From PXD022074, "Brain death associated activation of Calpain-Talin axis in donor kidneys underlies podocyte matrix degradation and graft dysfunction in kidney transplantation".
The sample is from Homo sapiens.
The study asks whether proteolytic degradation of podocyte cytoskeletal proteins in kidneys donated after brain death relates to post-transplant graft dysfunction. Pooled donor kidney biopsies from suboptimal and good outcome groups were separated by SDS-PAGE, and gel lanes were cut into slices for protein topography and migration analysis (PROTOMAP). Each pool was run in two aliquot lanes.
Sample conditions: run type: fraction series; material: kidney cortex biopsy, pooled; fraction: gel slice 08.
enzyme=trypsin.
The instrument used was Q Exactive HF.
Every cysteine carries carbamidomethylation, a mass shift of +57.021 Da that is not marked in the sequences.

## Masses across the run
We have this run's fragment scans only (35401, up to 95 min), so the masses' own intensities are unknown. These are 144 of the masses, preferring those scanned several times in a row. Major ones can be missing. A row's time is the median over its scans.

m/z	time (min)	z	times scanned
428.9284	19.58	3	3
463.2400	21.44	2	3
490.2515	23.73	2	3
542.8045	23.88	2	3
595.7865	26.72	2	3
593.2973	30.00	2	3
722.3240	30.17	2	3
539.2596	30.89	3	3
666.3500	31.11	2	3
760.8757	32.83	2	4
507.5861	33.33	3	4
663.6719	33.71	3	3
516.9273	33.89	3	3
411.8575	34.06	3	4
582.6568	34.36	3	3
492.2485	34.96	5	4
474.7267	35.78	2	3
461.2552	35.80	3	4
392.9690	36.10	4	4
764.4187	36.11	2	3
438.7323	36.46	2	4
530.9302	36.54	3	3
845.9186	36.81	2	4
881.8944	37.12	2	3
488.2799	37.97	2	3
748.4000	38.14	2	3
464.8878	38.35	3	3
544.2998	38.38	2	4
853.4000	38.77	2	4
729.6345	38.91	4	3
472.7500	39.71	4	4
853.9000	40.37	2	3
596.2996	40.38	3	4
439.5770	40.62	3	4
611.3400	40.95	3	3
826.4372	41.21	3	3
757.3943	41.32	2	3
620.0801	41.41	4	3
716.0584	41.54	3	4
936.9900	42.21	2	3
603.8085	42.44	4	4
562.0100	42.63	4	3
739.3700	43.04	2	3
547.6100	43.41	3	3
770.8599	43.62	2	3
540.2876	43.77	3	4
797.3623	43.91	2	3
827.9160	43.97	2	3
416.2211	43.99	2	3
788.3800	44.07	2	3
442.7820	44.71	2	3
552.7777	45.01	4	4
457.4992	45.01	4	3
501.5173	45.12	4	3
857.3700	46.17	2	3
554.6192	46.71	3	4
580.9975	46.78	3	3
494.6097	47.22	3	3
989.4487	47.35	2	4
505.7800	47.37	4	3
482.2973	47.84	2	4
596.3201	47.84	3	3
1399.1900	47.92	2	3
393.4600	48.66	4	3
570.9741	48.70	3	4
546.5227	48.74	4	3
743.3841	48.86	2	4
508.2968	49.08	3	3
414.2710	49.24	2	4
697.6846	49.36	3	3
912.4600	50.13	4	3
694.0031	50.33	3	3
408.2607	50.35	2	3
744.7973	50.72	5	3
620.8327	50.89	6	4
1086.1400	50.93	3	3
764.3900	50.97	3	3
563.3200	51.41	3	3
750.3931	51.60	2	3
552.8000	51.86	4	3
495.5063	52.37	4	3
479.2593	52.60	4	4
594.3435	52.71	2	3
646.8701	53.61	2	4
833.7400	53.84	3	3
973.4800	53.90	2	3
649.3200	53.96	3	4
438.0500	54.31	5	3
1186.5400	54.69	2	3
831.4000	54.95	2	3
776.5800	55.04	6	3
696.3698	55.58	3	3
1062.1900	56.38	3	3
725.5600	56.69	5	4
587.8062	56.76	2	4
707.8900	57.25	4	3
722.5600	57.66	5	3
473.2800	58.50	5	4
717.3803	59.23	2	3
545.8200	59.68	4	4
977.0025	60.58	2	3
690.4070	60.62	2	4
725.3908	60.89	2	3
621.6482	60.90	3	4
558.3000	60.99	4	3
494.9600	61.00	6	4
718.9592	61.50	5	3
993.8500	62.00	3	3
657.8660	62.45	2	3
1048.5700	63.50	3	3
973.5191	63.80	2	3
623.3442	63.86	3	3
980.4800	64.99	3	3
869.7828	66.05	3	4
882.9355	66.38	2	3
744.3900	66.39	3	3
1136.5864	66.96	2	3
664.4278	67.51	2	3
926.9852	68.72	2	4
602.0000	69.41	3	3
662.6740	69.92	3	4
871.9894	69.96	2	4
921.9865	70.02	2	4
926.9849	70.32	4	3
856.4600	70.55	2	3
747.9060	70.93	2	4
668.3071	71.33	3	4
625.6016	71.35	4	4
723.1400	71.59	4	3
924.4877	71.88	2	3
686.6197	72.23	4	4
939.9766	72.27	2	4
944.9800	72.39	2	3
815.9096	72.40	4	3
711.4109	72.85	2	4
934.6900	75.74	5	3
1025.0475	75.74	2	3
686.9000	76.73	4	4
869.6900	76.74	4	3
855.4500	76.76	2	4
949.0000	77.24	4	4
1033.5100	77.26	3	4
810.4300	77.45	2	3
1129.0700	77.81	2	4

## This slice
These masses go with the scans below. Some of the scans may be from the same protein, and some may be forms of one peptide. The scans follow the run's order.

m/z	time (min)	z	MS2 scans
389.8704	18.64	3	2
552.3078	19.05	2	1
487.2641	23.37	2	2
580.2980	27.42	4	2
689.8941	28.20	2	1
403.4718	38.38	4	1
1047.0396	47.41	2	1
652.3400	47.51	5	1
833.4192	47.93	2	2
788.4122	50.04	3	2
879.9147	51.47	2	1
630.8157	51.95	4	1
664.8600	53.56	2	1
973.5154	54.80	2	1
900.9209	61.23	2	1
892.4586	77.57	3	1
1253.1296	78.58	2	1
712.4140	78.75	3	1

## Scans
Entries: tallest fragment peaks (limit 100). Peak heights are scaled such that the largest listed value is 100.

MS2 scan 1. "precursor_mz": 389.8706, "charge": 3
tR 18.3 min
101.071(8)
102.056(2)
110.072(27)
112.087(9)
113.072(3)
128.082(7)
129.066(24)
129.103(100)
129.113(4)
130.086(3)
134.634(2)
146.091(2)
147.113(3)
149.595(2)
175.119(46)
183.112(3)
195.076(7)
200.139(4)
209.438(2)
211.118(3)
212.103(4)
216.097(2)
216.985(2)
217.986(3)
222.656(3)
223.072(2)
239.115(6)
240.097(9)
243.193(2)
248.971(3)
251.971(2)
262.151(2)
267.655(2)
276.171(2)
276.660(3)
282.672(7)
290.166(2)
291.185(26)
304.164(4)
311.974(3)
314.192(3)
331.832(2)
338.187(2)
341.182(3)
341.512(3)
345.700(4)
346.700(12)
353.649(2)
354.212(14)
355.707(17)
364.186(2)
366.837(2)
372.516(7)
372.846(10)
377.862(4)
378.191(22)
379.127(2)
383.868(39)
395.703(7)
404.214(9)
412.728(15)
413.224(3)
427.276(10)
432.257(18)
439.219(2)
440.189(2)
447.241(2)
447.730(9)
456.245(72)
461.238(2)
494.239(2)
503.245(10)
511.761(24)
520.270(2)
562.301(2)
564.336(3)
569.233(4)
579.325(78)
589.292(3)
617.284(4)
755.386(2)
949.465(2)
Proposed sequence: QQSNEHLRR
Estimated probability: 99%
Protein: Alpha-actinin-4 (ACTN4, O43707)
Matched peaks:
456.245	y_7^2+
175.119	y_1
383.868	precursor-H2O^3+
110.072	imm H
291.185	y_4^2+
511.761	y_8-NH3^2+
355.707	y_5^2+
412.728	y_6^2+
346.700	y_5-H2O^2+
427.276	y_3-NH3
240.097	b_2-NH3
447.730	y_7-NH3^2+
112.087	imm R-NH3
404.214	y_6-NH3^2+
101.071	a_1
282.672	y_4-NH3^2+
239.115	b_2-H2O
569.233	b_5-H2O
129.113	imm R
222.656	y_3^2+
564.336	y_4-NH3
314.192	y_2-NH3
353.649	b_6-H2O^2+
520.270	y_8^2+
494.239	NEHL internal
440.189	b_4-H2O
102.056	imm E
447.241	y_7-H2O^2+
216.097	QS internal

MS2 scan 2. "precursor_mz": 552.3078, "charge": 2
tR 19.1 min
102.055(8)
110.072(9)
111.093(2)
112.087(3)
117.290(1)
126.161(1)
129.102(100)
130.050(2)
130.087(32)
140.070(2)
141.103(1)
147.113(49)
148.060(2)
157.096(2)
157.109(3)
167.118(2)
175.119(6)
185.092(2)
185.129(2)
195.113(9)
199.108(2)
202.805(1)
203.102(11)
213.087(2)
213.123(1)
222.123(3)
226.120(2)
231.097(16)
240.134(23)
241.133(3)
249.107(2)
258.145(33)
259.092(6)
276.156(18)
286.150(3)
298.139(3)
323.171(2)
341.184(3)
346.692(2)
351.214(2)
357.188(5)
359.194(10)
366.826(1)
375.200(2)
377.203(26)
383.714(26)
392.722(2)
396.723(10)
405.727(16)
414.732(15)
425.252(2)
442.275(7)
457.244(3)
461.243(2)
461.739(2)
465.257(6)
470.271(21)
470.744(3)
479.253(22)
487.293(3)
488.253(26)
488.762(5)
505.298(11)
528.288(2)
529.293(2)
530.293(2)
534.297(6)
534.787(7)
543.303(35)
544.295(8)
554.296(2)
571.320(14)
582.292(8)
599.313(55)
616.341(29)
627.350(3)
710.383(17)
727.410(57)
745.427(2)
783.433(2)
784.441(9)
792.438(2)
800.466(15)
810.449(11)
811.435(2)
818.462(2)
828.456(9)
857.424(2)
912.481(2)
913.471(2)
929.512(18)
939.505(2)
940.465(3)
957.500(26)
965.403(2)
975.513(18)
Proposed sequence: REALEKTEK
Estimated probability: 99%
Protein: Alpha-actinin-4 (ACTN4, O43707)
Matched peaks:
129.102	y_1-H2O
727.410	b_6
599.313	b_5
147.113	y_1
543.303	precursor-H2O^2+
258.145	y_2-H2O
130.087	y_1-NH3
377.203	y_3
957.500	b_8
479.253	b_8^2+
470.271	b_4
276.156	y_2
710.383	b_6-NH3
405.727	b_7-H2O^2+
231.097	TE internal
414.732	b_7^2+
800.466	a_7
571.320	a_5
203.102	TE-CO internal
810.449	b_7-H2O
505.298	y_4
359.194	y_3-H2O
828.456	b_7
102.055	imm E
582.292	b_5-NH3
442.275	a_4
357.188	b_3
286.150	b_2
470.744	b_8-NH3^2+
940.465	b_8-NH3
112.087	imm R-NH3
818.462	y_7
811.435	b_7-NH3
213.087	TE-H2O internal
185.129	AL internal

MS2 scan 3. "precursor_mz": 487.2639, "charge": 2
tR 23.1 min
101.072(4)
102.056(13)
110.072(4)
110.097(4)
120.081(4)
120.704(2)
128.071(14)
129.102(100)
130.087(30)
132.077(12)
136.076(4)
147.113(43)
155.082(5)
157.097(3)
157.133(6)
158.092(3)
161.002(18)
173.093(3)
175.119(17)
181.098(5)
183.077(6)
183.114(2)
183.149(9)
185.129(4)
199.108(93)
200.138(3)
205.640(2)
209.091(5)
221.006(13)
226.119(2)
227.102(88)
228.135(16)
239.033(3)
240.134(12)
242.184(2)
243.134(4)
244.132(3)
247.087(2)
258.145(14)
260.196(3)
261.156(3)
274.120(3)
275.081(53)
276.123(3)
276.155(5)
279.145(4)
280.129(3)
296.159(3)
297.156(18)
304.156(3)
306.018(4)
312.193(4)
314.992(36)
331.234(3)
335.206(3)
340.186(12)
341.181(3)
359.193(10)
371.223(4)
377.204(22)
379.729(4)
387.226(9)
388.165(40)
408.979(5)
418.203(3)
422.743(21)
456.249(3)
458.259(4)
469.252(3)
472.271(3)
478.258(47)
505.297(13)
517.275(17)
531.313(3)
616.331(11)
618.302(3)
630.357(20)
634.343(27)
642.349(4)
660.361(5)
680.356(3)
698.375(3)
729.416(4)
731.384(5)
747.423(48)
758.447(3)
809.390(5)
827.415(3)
Proposed sequence: [Delta:H(2)C(2)]-EALEKTEK
Estimated probability: 45%
Protein: Alpha-actinin-4 (ACTN4, O43707), if the peptide is right
Matched peaks:
129.102	y_1-H2O
199.108	a_2
227.102	b_2
747.423	y_6
478.258	precursor-H2O^2+
147.113	y_1
130.087	y_1-NH3
634.343	y_5
377.204	y_3
128.071	a_1
258.145	y_2-H2O
102.056	imm E
505.297	y_4
340.186	b_3
616.331	y_5-H2O
359.193	y_3-H2O
157.133	AL-CO internal
276.155	y_2
209.091	b_2-H2O
185.129	AL internal
312.193	a_3
243.134	LE internal
729.416	y_6-H2O
698.375	b_6
680.356	b_6-H2O
341.181	b_6-NH3^2+
827.415	b_7

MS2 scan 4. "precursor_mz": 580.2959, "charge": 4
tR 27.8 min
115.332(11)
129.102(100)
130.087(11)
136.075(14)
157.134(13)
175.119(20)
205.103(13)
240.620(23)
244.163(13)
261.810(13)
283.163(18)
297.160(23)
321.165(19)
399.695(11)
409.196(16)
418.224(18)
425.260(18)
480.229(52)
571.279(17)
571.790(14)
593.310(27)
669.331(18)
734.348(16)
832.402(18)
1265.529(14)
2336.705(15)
Proposed sequence: RDHALLEEQSKQQSNEHLR
Estimated probability: 90%
Protein: Alpha-actinin-4 (ACTN4, O43707)
Matched peaks:
480.229	b_4
593.310	b_5
240.620	b_4^2+
297.160	b_5^2+
175.119	y_1
425.260	y_3
418.224	b_7^2+
669.331	y_11-NH3^2+
409.196	b_3
205.103	b_3^2+

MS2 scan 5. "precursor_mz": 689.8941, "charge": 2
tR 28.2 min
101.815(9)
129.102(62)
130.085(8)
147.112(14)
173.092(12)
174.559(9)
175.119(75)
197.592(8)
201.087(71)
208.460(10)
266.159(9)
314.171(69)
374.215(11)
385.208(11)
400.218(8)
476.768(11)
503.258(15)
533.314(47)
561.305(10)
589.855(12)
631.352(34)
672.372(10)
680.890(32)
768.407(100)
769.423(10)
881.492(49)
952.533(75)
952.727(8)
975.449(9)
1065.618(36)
Proposed sequence: EAILAIHKEAQR
Estimated probability: 99%
Protein: Alpha-actinin-4 (ACTN4, O43707)
Matched peaks:
768.407	y_6
175.119	y_1
952.533	y_8
201.087	b_2
314.171	b_3
881.492	y_7
533.314	y_9^2+
1065.618	y_9
631.352	y_5
680.890	precursor-H2O^2+
503.258	y_4
173.092	a_2
589.855	y_10^2+
476.768	y_8^2+
374.215	y_3
266.159	HK internal

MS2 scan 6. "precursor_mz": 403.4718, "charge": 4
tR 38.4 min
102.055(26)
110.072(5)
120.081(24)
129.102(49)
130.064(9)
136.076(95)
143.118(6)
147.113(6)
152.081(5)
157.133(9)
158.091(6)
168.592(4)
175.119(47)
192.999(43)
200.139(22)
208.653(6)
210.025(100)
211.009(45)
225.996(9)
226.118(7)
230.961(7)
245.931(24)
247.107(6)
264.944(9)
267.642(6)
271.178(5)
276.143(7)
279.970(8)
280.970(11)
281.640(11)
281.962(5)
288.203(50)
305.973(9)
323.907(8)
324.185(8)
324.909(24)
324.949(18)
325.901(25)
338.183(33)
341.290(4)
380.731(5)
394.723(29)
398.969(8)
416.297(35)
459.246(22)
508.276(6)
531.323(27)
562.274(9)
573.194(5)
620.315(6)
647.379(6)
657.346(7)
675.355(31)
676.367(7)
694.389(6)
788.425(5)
Proposed sequence: [Acetyl]-HRPELIEYDKLR
Estimated probability: 85%
Protein: Alpha-actinin-4 (ACTN4, O43707)
Matched peaks:
136.076	imm Y
288.203	y_2
175.119	y_1
416.297	y_3
338.183	b_5^2+
675.355	b_5
394.723	b_6^2+
531.323	y_4
102.055	imm E
200.139	y_3-NH3^2+
459.246	b_7^2+
281.640	b_4^2+
562.274	b_4
398.969	precursor-H2O^4+
657.346	b_5-H2O
208.653	y_3^2+
694.389	y_5
158.091	y_1-NH3
271.178	y_2-NH3
152.081	a_1
110.072	imm H
168.592	b_2^2+

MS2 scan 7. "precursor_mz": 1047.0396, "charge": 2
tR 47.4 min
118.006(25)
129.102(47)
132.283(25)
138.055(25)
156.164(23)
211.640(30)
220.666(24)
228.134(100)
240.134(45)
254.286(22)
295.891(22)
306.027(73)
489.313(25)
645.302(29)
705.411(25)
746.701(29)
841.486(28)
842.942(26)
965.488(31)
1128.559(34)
Proposed sequence: VQEKCQLEINFNTLQTK
Estimated probability: 90%
Protein: Alpha-actinin-4 (ACTN4, O43707) (or a close relative)
Matched peaks:
228.134	b_2
129.102	y_1-H2O
1128.559	b_9
965.488	y_8
645.302	b_5
489.313	y_4

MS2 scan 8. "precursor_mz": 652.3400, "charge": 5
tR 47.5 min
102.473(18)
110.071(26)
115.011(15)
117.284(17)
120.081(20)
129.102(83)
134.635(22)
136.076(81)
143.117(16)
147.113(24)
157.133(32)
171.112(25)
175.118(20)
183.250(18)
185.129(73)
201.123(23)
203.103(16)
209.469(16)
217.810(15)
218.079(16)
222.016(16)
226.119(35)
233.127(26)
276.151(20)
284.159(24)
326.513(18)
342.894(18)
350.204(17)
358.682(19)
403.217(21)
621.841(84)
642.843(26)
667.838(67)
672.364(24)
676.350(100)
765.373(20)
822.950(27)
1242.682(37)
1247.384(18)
Proposed sequence: IAESNHIKLSGSNPYTTVTPQIINSKWEK at M+2
Estimated probability: 75%
Runners-up: IAESNHIKLSGSN[Deamidated]PYTTVTPQIINSKWEK at M+1 (prob. 10%)
Either deamidation, or the instrument picked a heavier isotope.
Protein: Alpha-actinin-4 (ACTN4, O43707)
Matched peaks (top candidate):
676.350	b_13^2+
621.841	y_10^2+
129.102	y_1-H2O
136.076	imm Y
185.129	b_2
667.838	b_13-NH3^2+
1242.682	y_10
226.119	PQ internal
157.133	a_2
822.950	y_14^2+
110.071	imm H
147.113	y_1
672.364	y_11^2+
201.123	LS internal
403.217	TTVT internal
276.151	y_2
203.103	TT internal

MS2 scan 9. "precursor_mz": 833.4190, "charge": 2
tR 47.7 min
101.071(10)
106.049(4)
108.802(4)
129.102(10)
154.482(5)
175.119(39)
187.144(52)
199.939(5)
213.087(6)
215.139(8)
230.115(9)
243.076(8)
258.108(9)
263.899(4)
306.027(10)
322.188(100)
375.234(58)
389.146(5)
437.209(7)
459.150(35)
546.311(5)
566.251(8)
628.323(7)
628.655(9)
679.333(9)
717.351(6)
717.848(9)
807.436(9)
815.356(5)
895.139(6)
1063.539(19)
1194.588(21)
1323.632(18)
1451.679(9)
Proposed sequence: TIQEMQQKLEDFR
Estimated probability: 99%
Protein: Alpha-actinin-4 (ACTN4, O43707)
Matched peaks:
322.188	y_2
187.144	a_2
175.119	y_1
1194.588	y_9
1063.539	y_8
1323.632	y_10
101.071	imm Q
1451.679	y_11
807.436	y_6
230.115	QE-CO internal
717.848	y_11-NH3^2+
258.108	QE internal
679.333	y_5
566.251	y_4
215.139	b_2
437.209	y_3
717.351	y_11-H2O^2+
389.146	QEM internal

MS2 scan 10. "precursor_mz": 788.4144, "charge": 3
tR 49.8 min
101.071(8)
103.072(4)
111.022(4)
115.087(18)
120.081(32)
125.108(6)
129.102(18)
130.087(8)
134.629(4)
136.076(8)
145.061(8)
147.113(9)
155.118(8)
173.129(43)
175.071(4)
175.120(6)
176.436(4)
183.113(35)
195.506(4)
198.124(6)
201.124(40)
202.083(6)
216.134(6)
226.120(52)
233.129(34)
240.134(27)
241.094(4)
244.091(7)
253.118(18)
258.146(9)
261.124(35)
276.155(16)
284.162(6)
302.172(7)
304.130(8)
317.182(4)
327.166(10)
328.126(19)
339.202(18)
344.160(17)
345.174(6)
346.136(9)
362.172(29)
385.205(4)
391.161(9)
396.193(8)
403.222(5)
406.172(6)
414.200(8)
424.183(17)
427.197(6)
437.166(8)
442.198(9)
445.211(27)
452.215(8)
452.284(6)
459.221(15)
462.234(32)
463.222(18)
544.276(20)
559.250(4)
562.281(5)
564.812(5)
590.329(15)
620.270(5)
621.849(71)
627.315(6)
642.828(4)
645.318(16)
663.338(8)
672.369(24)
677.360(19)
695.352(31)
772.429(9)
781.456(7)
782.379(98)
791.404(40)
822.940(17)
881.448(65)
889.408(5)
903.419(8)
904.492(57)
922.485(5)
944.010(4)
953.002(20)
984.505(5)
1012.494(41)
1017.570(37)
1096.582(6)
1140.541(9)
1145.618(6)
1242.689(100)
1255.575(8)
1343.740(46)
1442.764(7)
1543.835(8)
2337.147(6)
Proposed sequence: LSGSNPYTTVTPQIINSKWEK
Estimated probability: 99%
Protein: Alpha-actinin-4 (ACTN4, O43707)
Matched peaks:
1242.689	y_10
621.849	y_10^2+
904.492	y_7
226.120	PQ internal
1343.740	y_11
173.129	a_2
201.124	b_2
791.404	y_6
1017.570	y_8
183.113	b_2-H2O
261.124	PY internal
233.129	PY-CO internal
462.234	y_3
362.172	PYT internal
445.211	y_3-NH3
240.134	b_3-H2O
672.369	y_11^2+
953.002	y_16^2+
677.360	y_5
339.202	PQI internal
129.102	y_1-H2O
463.222	PYTT internal
344.160	PYT-H2O internal
822.940	y_14^2+
276.155	y_2
590.329	y_4
459.221	b_5
327.166	b_4-H2O
442.198	b_5-NH3
258.146	b_3
346.136	SGSN internal
772.429	y_13^2+
147.113	y_1
101.071	imm Q
145.061	SG internal
130.087	y_1-NH3
1543.835	y_13
136.076	imm Y
663.338	PYTTVT internal
903.419	b_9-H2O
302.172	TTV internal
216.134	SK internal
452.284	PQII internal
198.124	PQ-CO internal
345.174	b_4
1145.618	y_9
202.083	SN internal
284.162	TTV-H2O internal
564.812	y_9-NH3^2+
944.010	y_16-H2O^2+
317.182	a_4
Probably co-isolated: SSFDQMVSGTSFQR/2 at m/z 788.86, with b_2 175.071, y_1 175.120, b_4 437.166, y_7 782.379, y_8 881.448, y_9 1012.494, y_10 1140.541, y_11 1255.575

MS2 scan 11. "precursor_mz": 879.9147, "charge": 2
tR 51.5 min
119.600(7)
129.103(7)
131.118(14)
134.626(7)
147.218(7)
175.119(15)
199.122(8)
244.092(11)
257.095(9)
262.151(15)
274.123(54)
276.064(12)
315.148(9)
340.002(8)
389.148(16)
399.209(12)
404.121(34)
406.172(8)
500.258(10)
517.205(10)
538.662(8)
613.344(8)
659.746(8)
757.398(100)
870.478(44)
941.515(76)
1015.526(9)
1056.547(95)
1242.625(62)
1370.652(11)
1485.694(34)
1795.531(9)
Proposed sequence: ICDQWDALGSLTHSR
Estimated probability: 99%
Protein: Alpha-actinin-4 (ACTN4, O43707)
Matched peaks:
757.398	y_7
1056.547	y_10
941.515	y_9
1242.625	y_11
274.123	b_2
870.478	y_8
404.121	CDQ internal
1485.694	y_13
389.148	b_3
262.151	y_2
175.119	y_1
276.064	CD internal
399.209	y_3
244.092	DQ internal
500.258	y_4
517.205	b_4
613.344	y_5

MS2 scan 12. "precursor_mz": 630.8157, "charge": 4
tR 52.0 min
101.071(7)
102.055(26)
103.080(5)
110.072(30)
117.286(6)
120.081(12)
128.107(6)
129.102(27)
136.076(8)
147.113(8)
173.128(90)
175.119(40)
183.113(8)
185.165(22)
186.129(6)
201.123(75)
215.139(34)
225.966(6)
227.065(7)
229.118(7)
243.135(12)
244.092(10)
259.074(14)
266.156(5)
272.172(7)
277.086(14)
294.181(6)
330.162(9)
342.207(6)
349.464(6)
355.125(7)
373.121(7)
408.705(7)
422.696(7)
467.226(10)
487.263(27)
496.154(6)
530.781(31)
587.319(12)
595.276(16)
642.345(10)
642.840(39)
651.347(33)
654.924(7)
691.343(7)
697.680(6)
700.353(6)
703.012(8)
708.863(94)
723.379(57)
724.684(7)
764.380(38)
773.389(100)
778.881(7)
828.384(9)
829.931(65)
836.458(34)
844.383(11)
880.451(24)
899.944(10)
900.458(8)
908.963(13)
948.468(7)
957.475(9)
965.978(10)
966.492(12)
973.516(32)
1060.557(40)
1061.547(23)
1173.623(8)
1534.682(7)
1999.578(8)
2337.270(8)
Proposed sequence: ISIEM[Oxidation]NGTLEDQLSHLKQYER
Estimated probability: 99%
Protein: Alpha-actinin-4 (ACTN4, O43707)
Matched peaks:
773.389	y_12^2+
708.863	y_11^2+
173.128	a_2
201.123	b_2
829.931	y_13^2+
723.379	y_5
1060.557	y_8
175.119	y_1
642.840	y_10-NH3^2+
764.380	y_12-H2O^2+
215.139	TL internal
836.458	y_6
651.347	y_10^2+
973.516	y_7
530.781	y_8^2+
110.072	imm H
487.263	y_7^2+
102.055	imm E
880.451	y_14^2+
595.276	y_4
259.074	EM[Oxidation]-H2O internal
277.086	EM[Oxidation] internal
908.963	y_15^2+
243.135	IE internal
587.319	y_9^2+
844.383	b_8-H2O
244.092	DQ internal
642.345	y_10-H2O^2+
965.978	y_16^2+
899.944	y_15-H2O^2+
467.226	y_3
957.475	b_9-H2O
183.113	b_2-H2O
1173.623	y_9
136.076	imm Y
900.458	y_15-NH3^2+
101.071	imm Q
700.353	y_11-NH3^2+

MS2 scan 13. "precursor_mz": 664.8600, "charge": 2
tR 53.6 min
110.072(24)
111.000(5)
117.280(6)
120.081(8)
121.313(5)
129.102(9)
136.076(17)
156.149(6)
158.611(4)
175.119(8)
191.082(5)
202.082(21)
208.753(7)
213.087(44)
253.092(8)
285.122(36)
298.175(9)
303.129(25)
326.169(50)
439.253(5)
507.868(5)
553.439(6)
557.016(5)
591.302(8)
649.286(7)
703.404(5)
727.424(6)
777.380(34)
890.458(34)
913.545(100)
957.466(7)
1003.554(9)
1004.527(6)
Proposed sequence: [Delta:H(2)C(2)]-EGLLLWCQRK
Estimated probability: 90%
Protein: Alpha-actinin-4 (ACTN4, O43707) (or a close relative)
Matched peaks:
326.169	b_3
213.087	b_2
890.458	y_6
777.380	y_5
298.175	a_3
1003.554	y_7
129.102	y_1-H2O
591.302	y_4
439.253	b_4

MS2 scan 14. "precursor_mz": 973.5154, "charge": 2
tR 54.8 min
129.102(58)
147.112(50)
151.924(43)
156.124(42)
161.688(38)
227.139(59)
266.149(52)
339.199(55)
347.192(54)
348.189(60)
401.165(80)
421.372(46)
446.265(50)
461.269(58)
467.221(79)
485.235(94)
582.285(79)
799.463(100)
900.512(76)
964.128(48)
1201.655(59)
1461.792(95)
Proposed sequence: [Delta:H(2)C(2)]-LSGSNPYTTVTPQIINSK
Estimated probability: 90%
Protein: Alpha-actinin-4 (ACTN4, O43707)
Matched peaks:
799.463	y_7
1461.792	y_13
485.235	b_5
467.221	b_5-H2O
582.285	b_6
900.512	y_8
348.189	y_3
227.139	b_2
461.269	y_4
129.102	y_1-H2O
339.199	PQI internal
266.149	b_3-H2O
147.112	y_1

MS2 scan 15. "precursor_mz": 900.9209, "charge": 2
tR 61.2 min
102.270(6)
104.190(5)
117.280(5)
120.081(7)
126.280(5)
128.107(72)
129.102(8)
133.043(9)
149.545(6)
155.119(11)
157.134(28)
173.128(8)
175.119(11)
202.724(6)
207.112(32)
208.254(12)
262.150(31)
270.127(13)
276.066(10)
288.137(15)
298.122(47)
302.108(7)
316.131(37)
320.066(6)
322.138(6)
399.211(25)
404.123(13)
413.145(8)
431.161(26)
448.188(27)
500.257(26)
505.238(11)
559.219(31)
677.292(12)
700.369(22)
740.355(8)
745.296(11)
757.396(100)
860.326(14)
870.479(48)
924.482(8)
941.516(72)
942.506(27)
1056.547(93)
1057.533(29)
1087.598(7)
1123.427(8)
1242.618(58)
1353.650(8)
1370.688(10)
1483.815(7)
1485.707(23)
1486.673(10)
Compared with scan 11, the neutral mass is about 42.01 Da heavier. Shared peaks include scan 11's y_3, y_4, y_7, y_8, y_9, y_10, y_11 and y_13. Shifted by that mass: scan 11's b_2 to 316.131, b_3 to 431.161, b_4 to 559.219.
Proposed sequence: [Acetyl]-ICDQWDALGSLTHSR
Estimated probability: 85%
Protein: Alpha-actinin-4 (ACTN4, O43707)
Matched peaks:
757.396	y_7
1056.547	y_10
941.516	y_9
128.107	a_1
1242.618	y_11
870.479	y_8
298.122	b_2-H2O
316.131	b_2
262.150	y_2
559.219	b_4
431.161	b_3
500.257	y_4
399.211	y_3
1485.707	y_13
700.369	y_6
288.137	a_2
860.326	b_6
404.123	CDQ internal
745.296	b_5
175.119	y_1
1370.688	y_12
276.066	CD internal
133.043	imm C(cam)
924.482	y_9-NH3
1353.650	y_12-NH3
413.145	b_3-H2O

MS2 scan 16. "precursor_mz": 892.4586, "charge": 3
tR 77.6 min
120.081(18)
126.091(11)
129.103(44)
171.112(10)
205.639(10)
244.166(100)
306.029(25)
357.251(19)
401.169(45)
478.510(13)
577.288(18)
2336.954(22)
Proposed sequence: [Acetyl]-KDDPVTNLNNAFEVAEKYLDIPK
Estimated probability: 30%
Protein: Alpha-actinin-4 (ACTN4, O43707), if the peptide is right
Matched peaks:
244.166	y_2
401.169	b_3
129.103	y_1-H2O
357.251	y_3
577.288	b_10^2+
120.081	imm F
171.112	b_1

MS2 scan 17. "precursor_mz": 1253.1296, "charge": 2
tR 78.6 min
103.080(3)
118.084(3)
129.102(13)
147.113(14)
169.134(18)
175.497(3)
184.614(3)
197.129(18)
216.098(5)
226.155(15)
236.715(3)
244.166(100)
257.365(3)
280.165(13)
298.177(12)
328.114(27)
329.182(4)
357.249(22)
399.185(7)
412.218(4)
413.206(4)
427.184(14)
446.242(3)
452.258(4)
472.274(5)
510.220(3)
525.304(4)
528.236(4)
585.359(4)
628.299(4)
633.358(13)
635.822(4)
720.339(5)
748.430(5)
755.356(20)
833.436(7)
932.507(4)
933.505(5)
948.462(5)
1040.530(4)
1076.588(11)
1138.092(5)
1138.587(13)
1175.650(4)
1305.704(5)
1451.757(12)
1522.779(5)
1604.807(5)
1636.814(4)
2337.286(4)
Proposed sequence: DDPVTNLNNAFEVAEKYLDIPK
Estimated probability: 99%
Protein: Alpha-actinin-4 (ACTN4, O43707)
Matched peaks:
244.166	y_2
328.114	b_3
357.249	y_3
755.356	b_7
197.129	PV internal
169.134	PV-CO internal
226.155	y_2-H2O
147.113	y_1
427.184	b_4
129.102	y_1-H2O
280.165	PVT-H2O internal
298.177	PVT internal
1451.757	y_12
1076.588	y_9
399.185	a_4
216.098	TN internal
748.430	y_6
1138.092	y_20^2+
472.274	y_4
525.304	PVTNL internal
412.218	PVTN internal
528.236	b_5
932.507	y_16^2+
413.206	DPVT internal
1175.650	y_10
329.182	TNL internal
585.359	y_5
510.220	b_5-H2O

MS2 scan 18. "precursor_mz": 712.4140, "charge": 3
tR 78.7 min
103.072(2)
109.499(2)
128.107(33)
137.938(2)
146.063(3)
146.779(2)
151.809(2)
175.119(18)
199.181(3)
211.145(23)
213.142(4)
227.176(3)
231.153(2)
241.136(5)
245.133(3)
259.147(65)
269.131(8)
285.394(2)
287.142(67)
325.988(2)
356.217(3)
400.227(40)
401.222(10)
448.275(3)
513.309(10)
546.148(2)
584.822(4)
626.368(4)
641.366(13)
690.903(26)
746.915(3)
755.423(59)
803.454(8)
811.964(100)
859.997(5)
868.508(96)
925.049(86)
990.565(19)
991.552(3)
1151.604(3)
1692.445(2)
Proposed sequence: [Acetyl]-LMLLLEVISGERLPKPER
Estimated probability: 85%
Protein: Alpha-actinin-4 (ACTN4, O43707)
Matched peaks:
811.964	y_14^2+
868.508	y_15^2+
925.049	y_16^2+
287.142	b_2
259.147	a_2
755.423	b_6
400.227	b_3
128.107	a_1
690.903	y_12^2+
211.145	LP internal
990.565	y_17^2+
175.119	y_1
641.366	y_11^2+
513.309	b_4
401.222	y_3
803.454	y_14-NH3^2+
269.131	b_2-H2O
859.997	y_15-NH3^2+
584.822	y_10^2+
626.368	y_5
356.217	LLE internal
1151.604	y_10-NH3
448.275	y_7^2+
245.133	ML internal
199.181	LL-CO internal
746.915	b_13-NH3^2+
227.176	LL internal

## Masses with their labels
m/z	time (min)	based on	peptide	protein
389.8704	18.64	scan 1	QQSNEHLRR	ACTN4
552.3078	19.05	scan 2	REALEKTEK	ACTN4
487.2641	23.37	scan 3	[Delta:H(2)C(2)]-EALEKTEK (only a guess)	ACTN4, if the peptide is right
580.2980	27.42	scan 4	RDHALLEEQSKQQSNEHLR	ACTN4
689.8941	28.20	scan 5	EAILAIHKEAQR	ACTN4
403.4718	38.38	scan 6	[Acetyl]-HRPELIEYDKLR	ACTN4
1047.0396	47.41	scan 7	VQEKCQLEINFNTLQTK	ACTN4 (or a close relative)
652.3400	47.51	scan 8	IAESNHIKLSGSNPYTTVTPQIINSKWEK at M+2 (uncertain)	ACTN4
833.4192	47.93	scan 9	TIQEMQQKLEDFR	ACTN4
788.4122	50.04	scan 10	LSGSNPYTTVTPQIINSKWEK	ACTN4
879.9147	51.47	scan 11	ICDQWDALGSLTHSR	ACTN4
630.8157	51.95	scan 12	ISIEM[Oxidation]NGTLEDQLSHLKQYER	ACTN4
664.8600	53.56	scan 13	[Delta:H(2)C(2)]-EGLLLWCQRK	ACTN4 (or a close relative)
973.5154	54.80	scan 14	[Delta:H(2)C(2)]-LSGSNPYTTVTPQIINSK	ACTN4
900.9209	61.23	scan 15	[Acetyl]-ICDQWDALGSLTHSR	ACTN4
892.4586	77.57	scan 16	[Acetyl]-KDDPVTNLNNAFEVAEKYLDIPK (only a guess)	ACTN4, if the peptide is right
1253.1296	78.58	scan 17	DDPVTNLNNAFEVAEKYLDIPK	ACTN4
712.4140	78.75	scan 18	[Acetyl]-LMLLLEVISGERLPKPER	ACTN4

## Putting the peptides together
- Scans 1, 2, 4, 5, 6, 7, 8, 9, 10, 11, 12, 13, 14, 15, 17 and 18: 15 peptides of Alpha-actinin-4 (ACTN4, O43707). These scans cover residues 84-101, 167-176, 205-216, 218-239, 324-336, 347-363, 498-521, 585-625, 633-652 and 675-695 of its 911 residues. 2 of the peptides could also come from a close relative. Scans 3 and 16 may belong here too.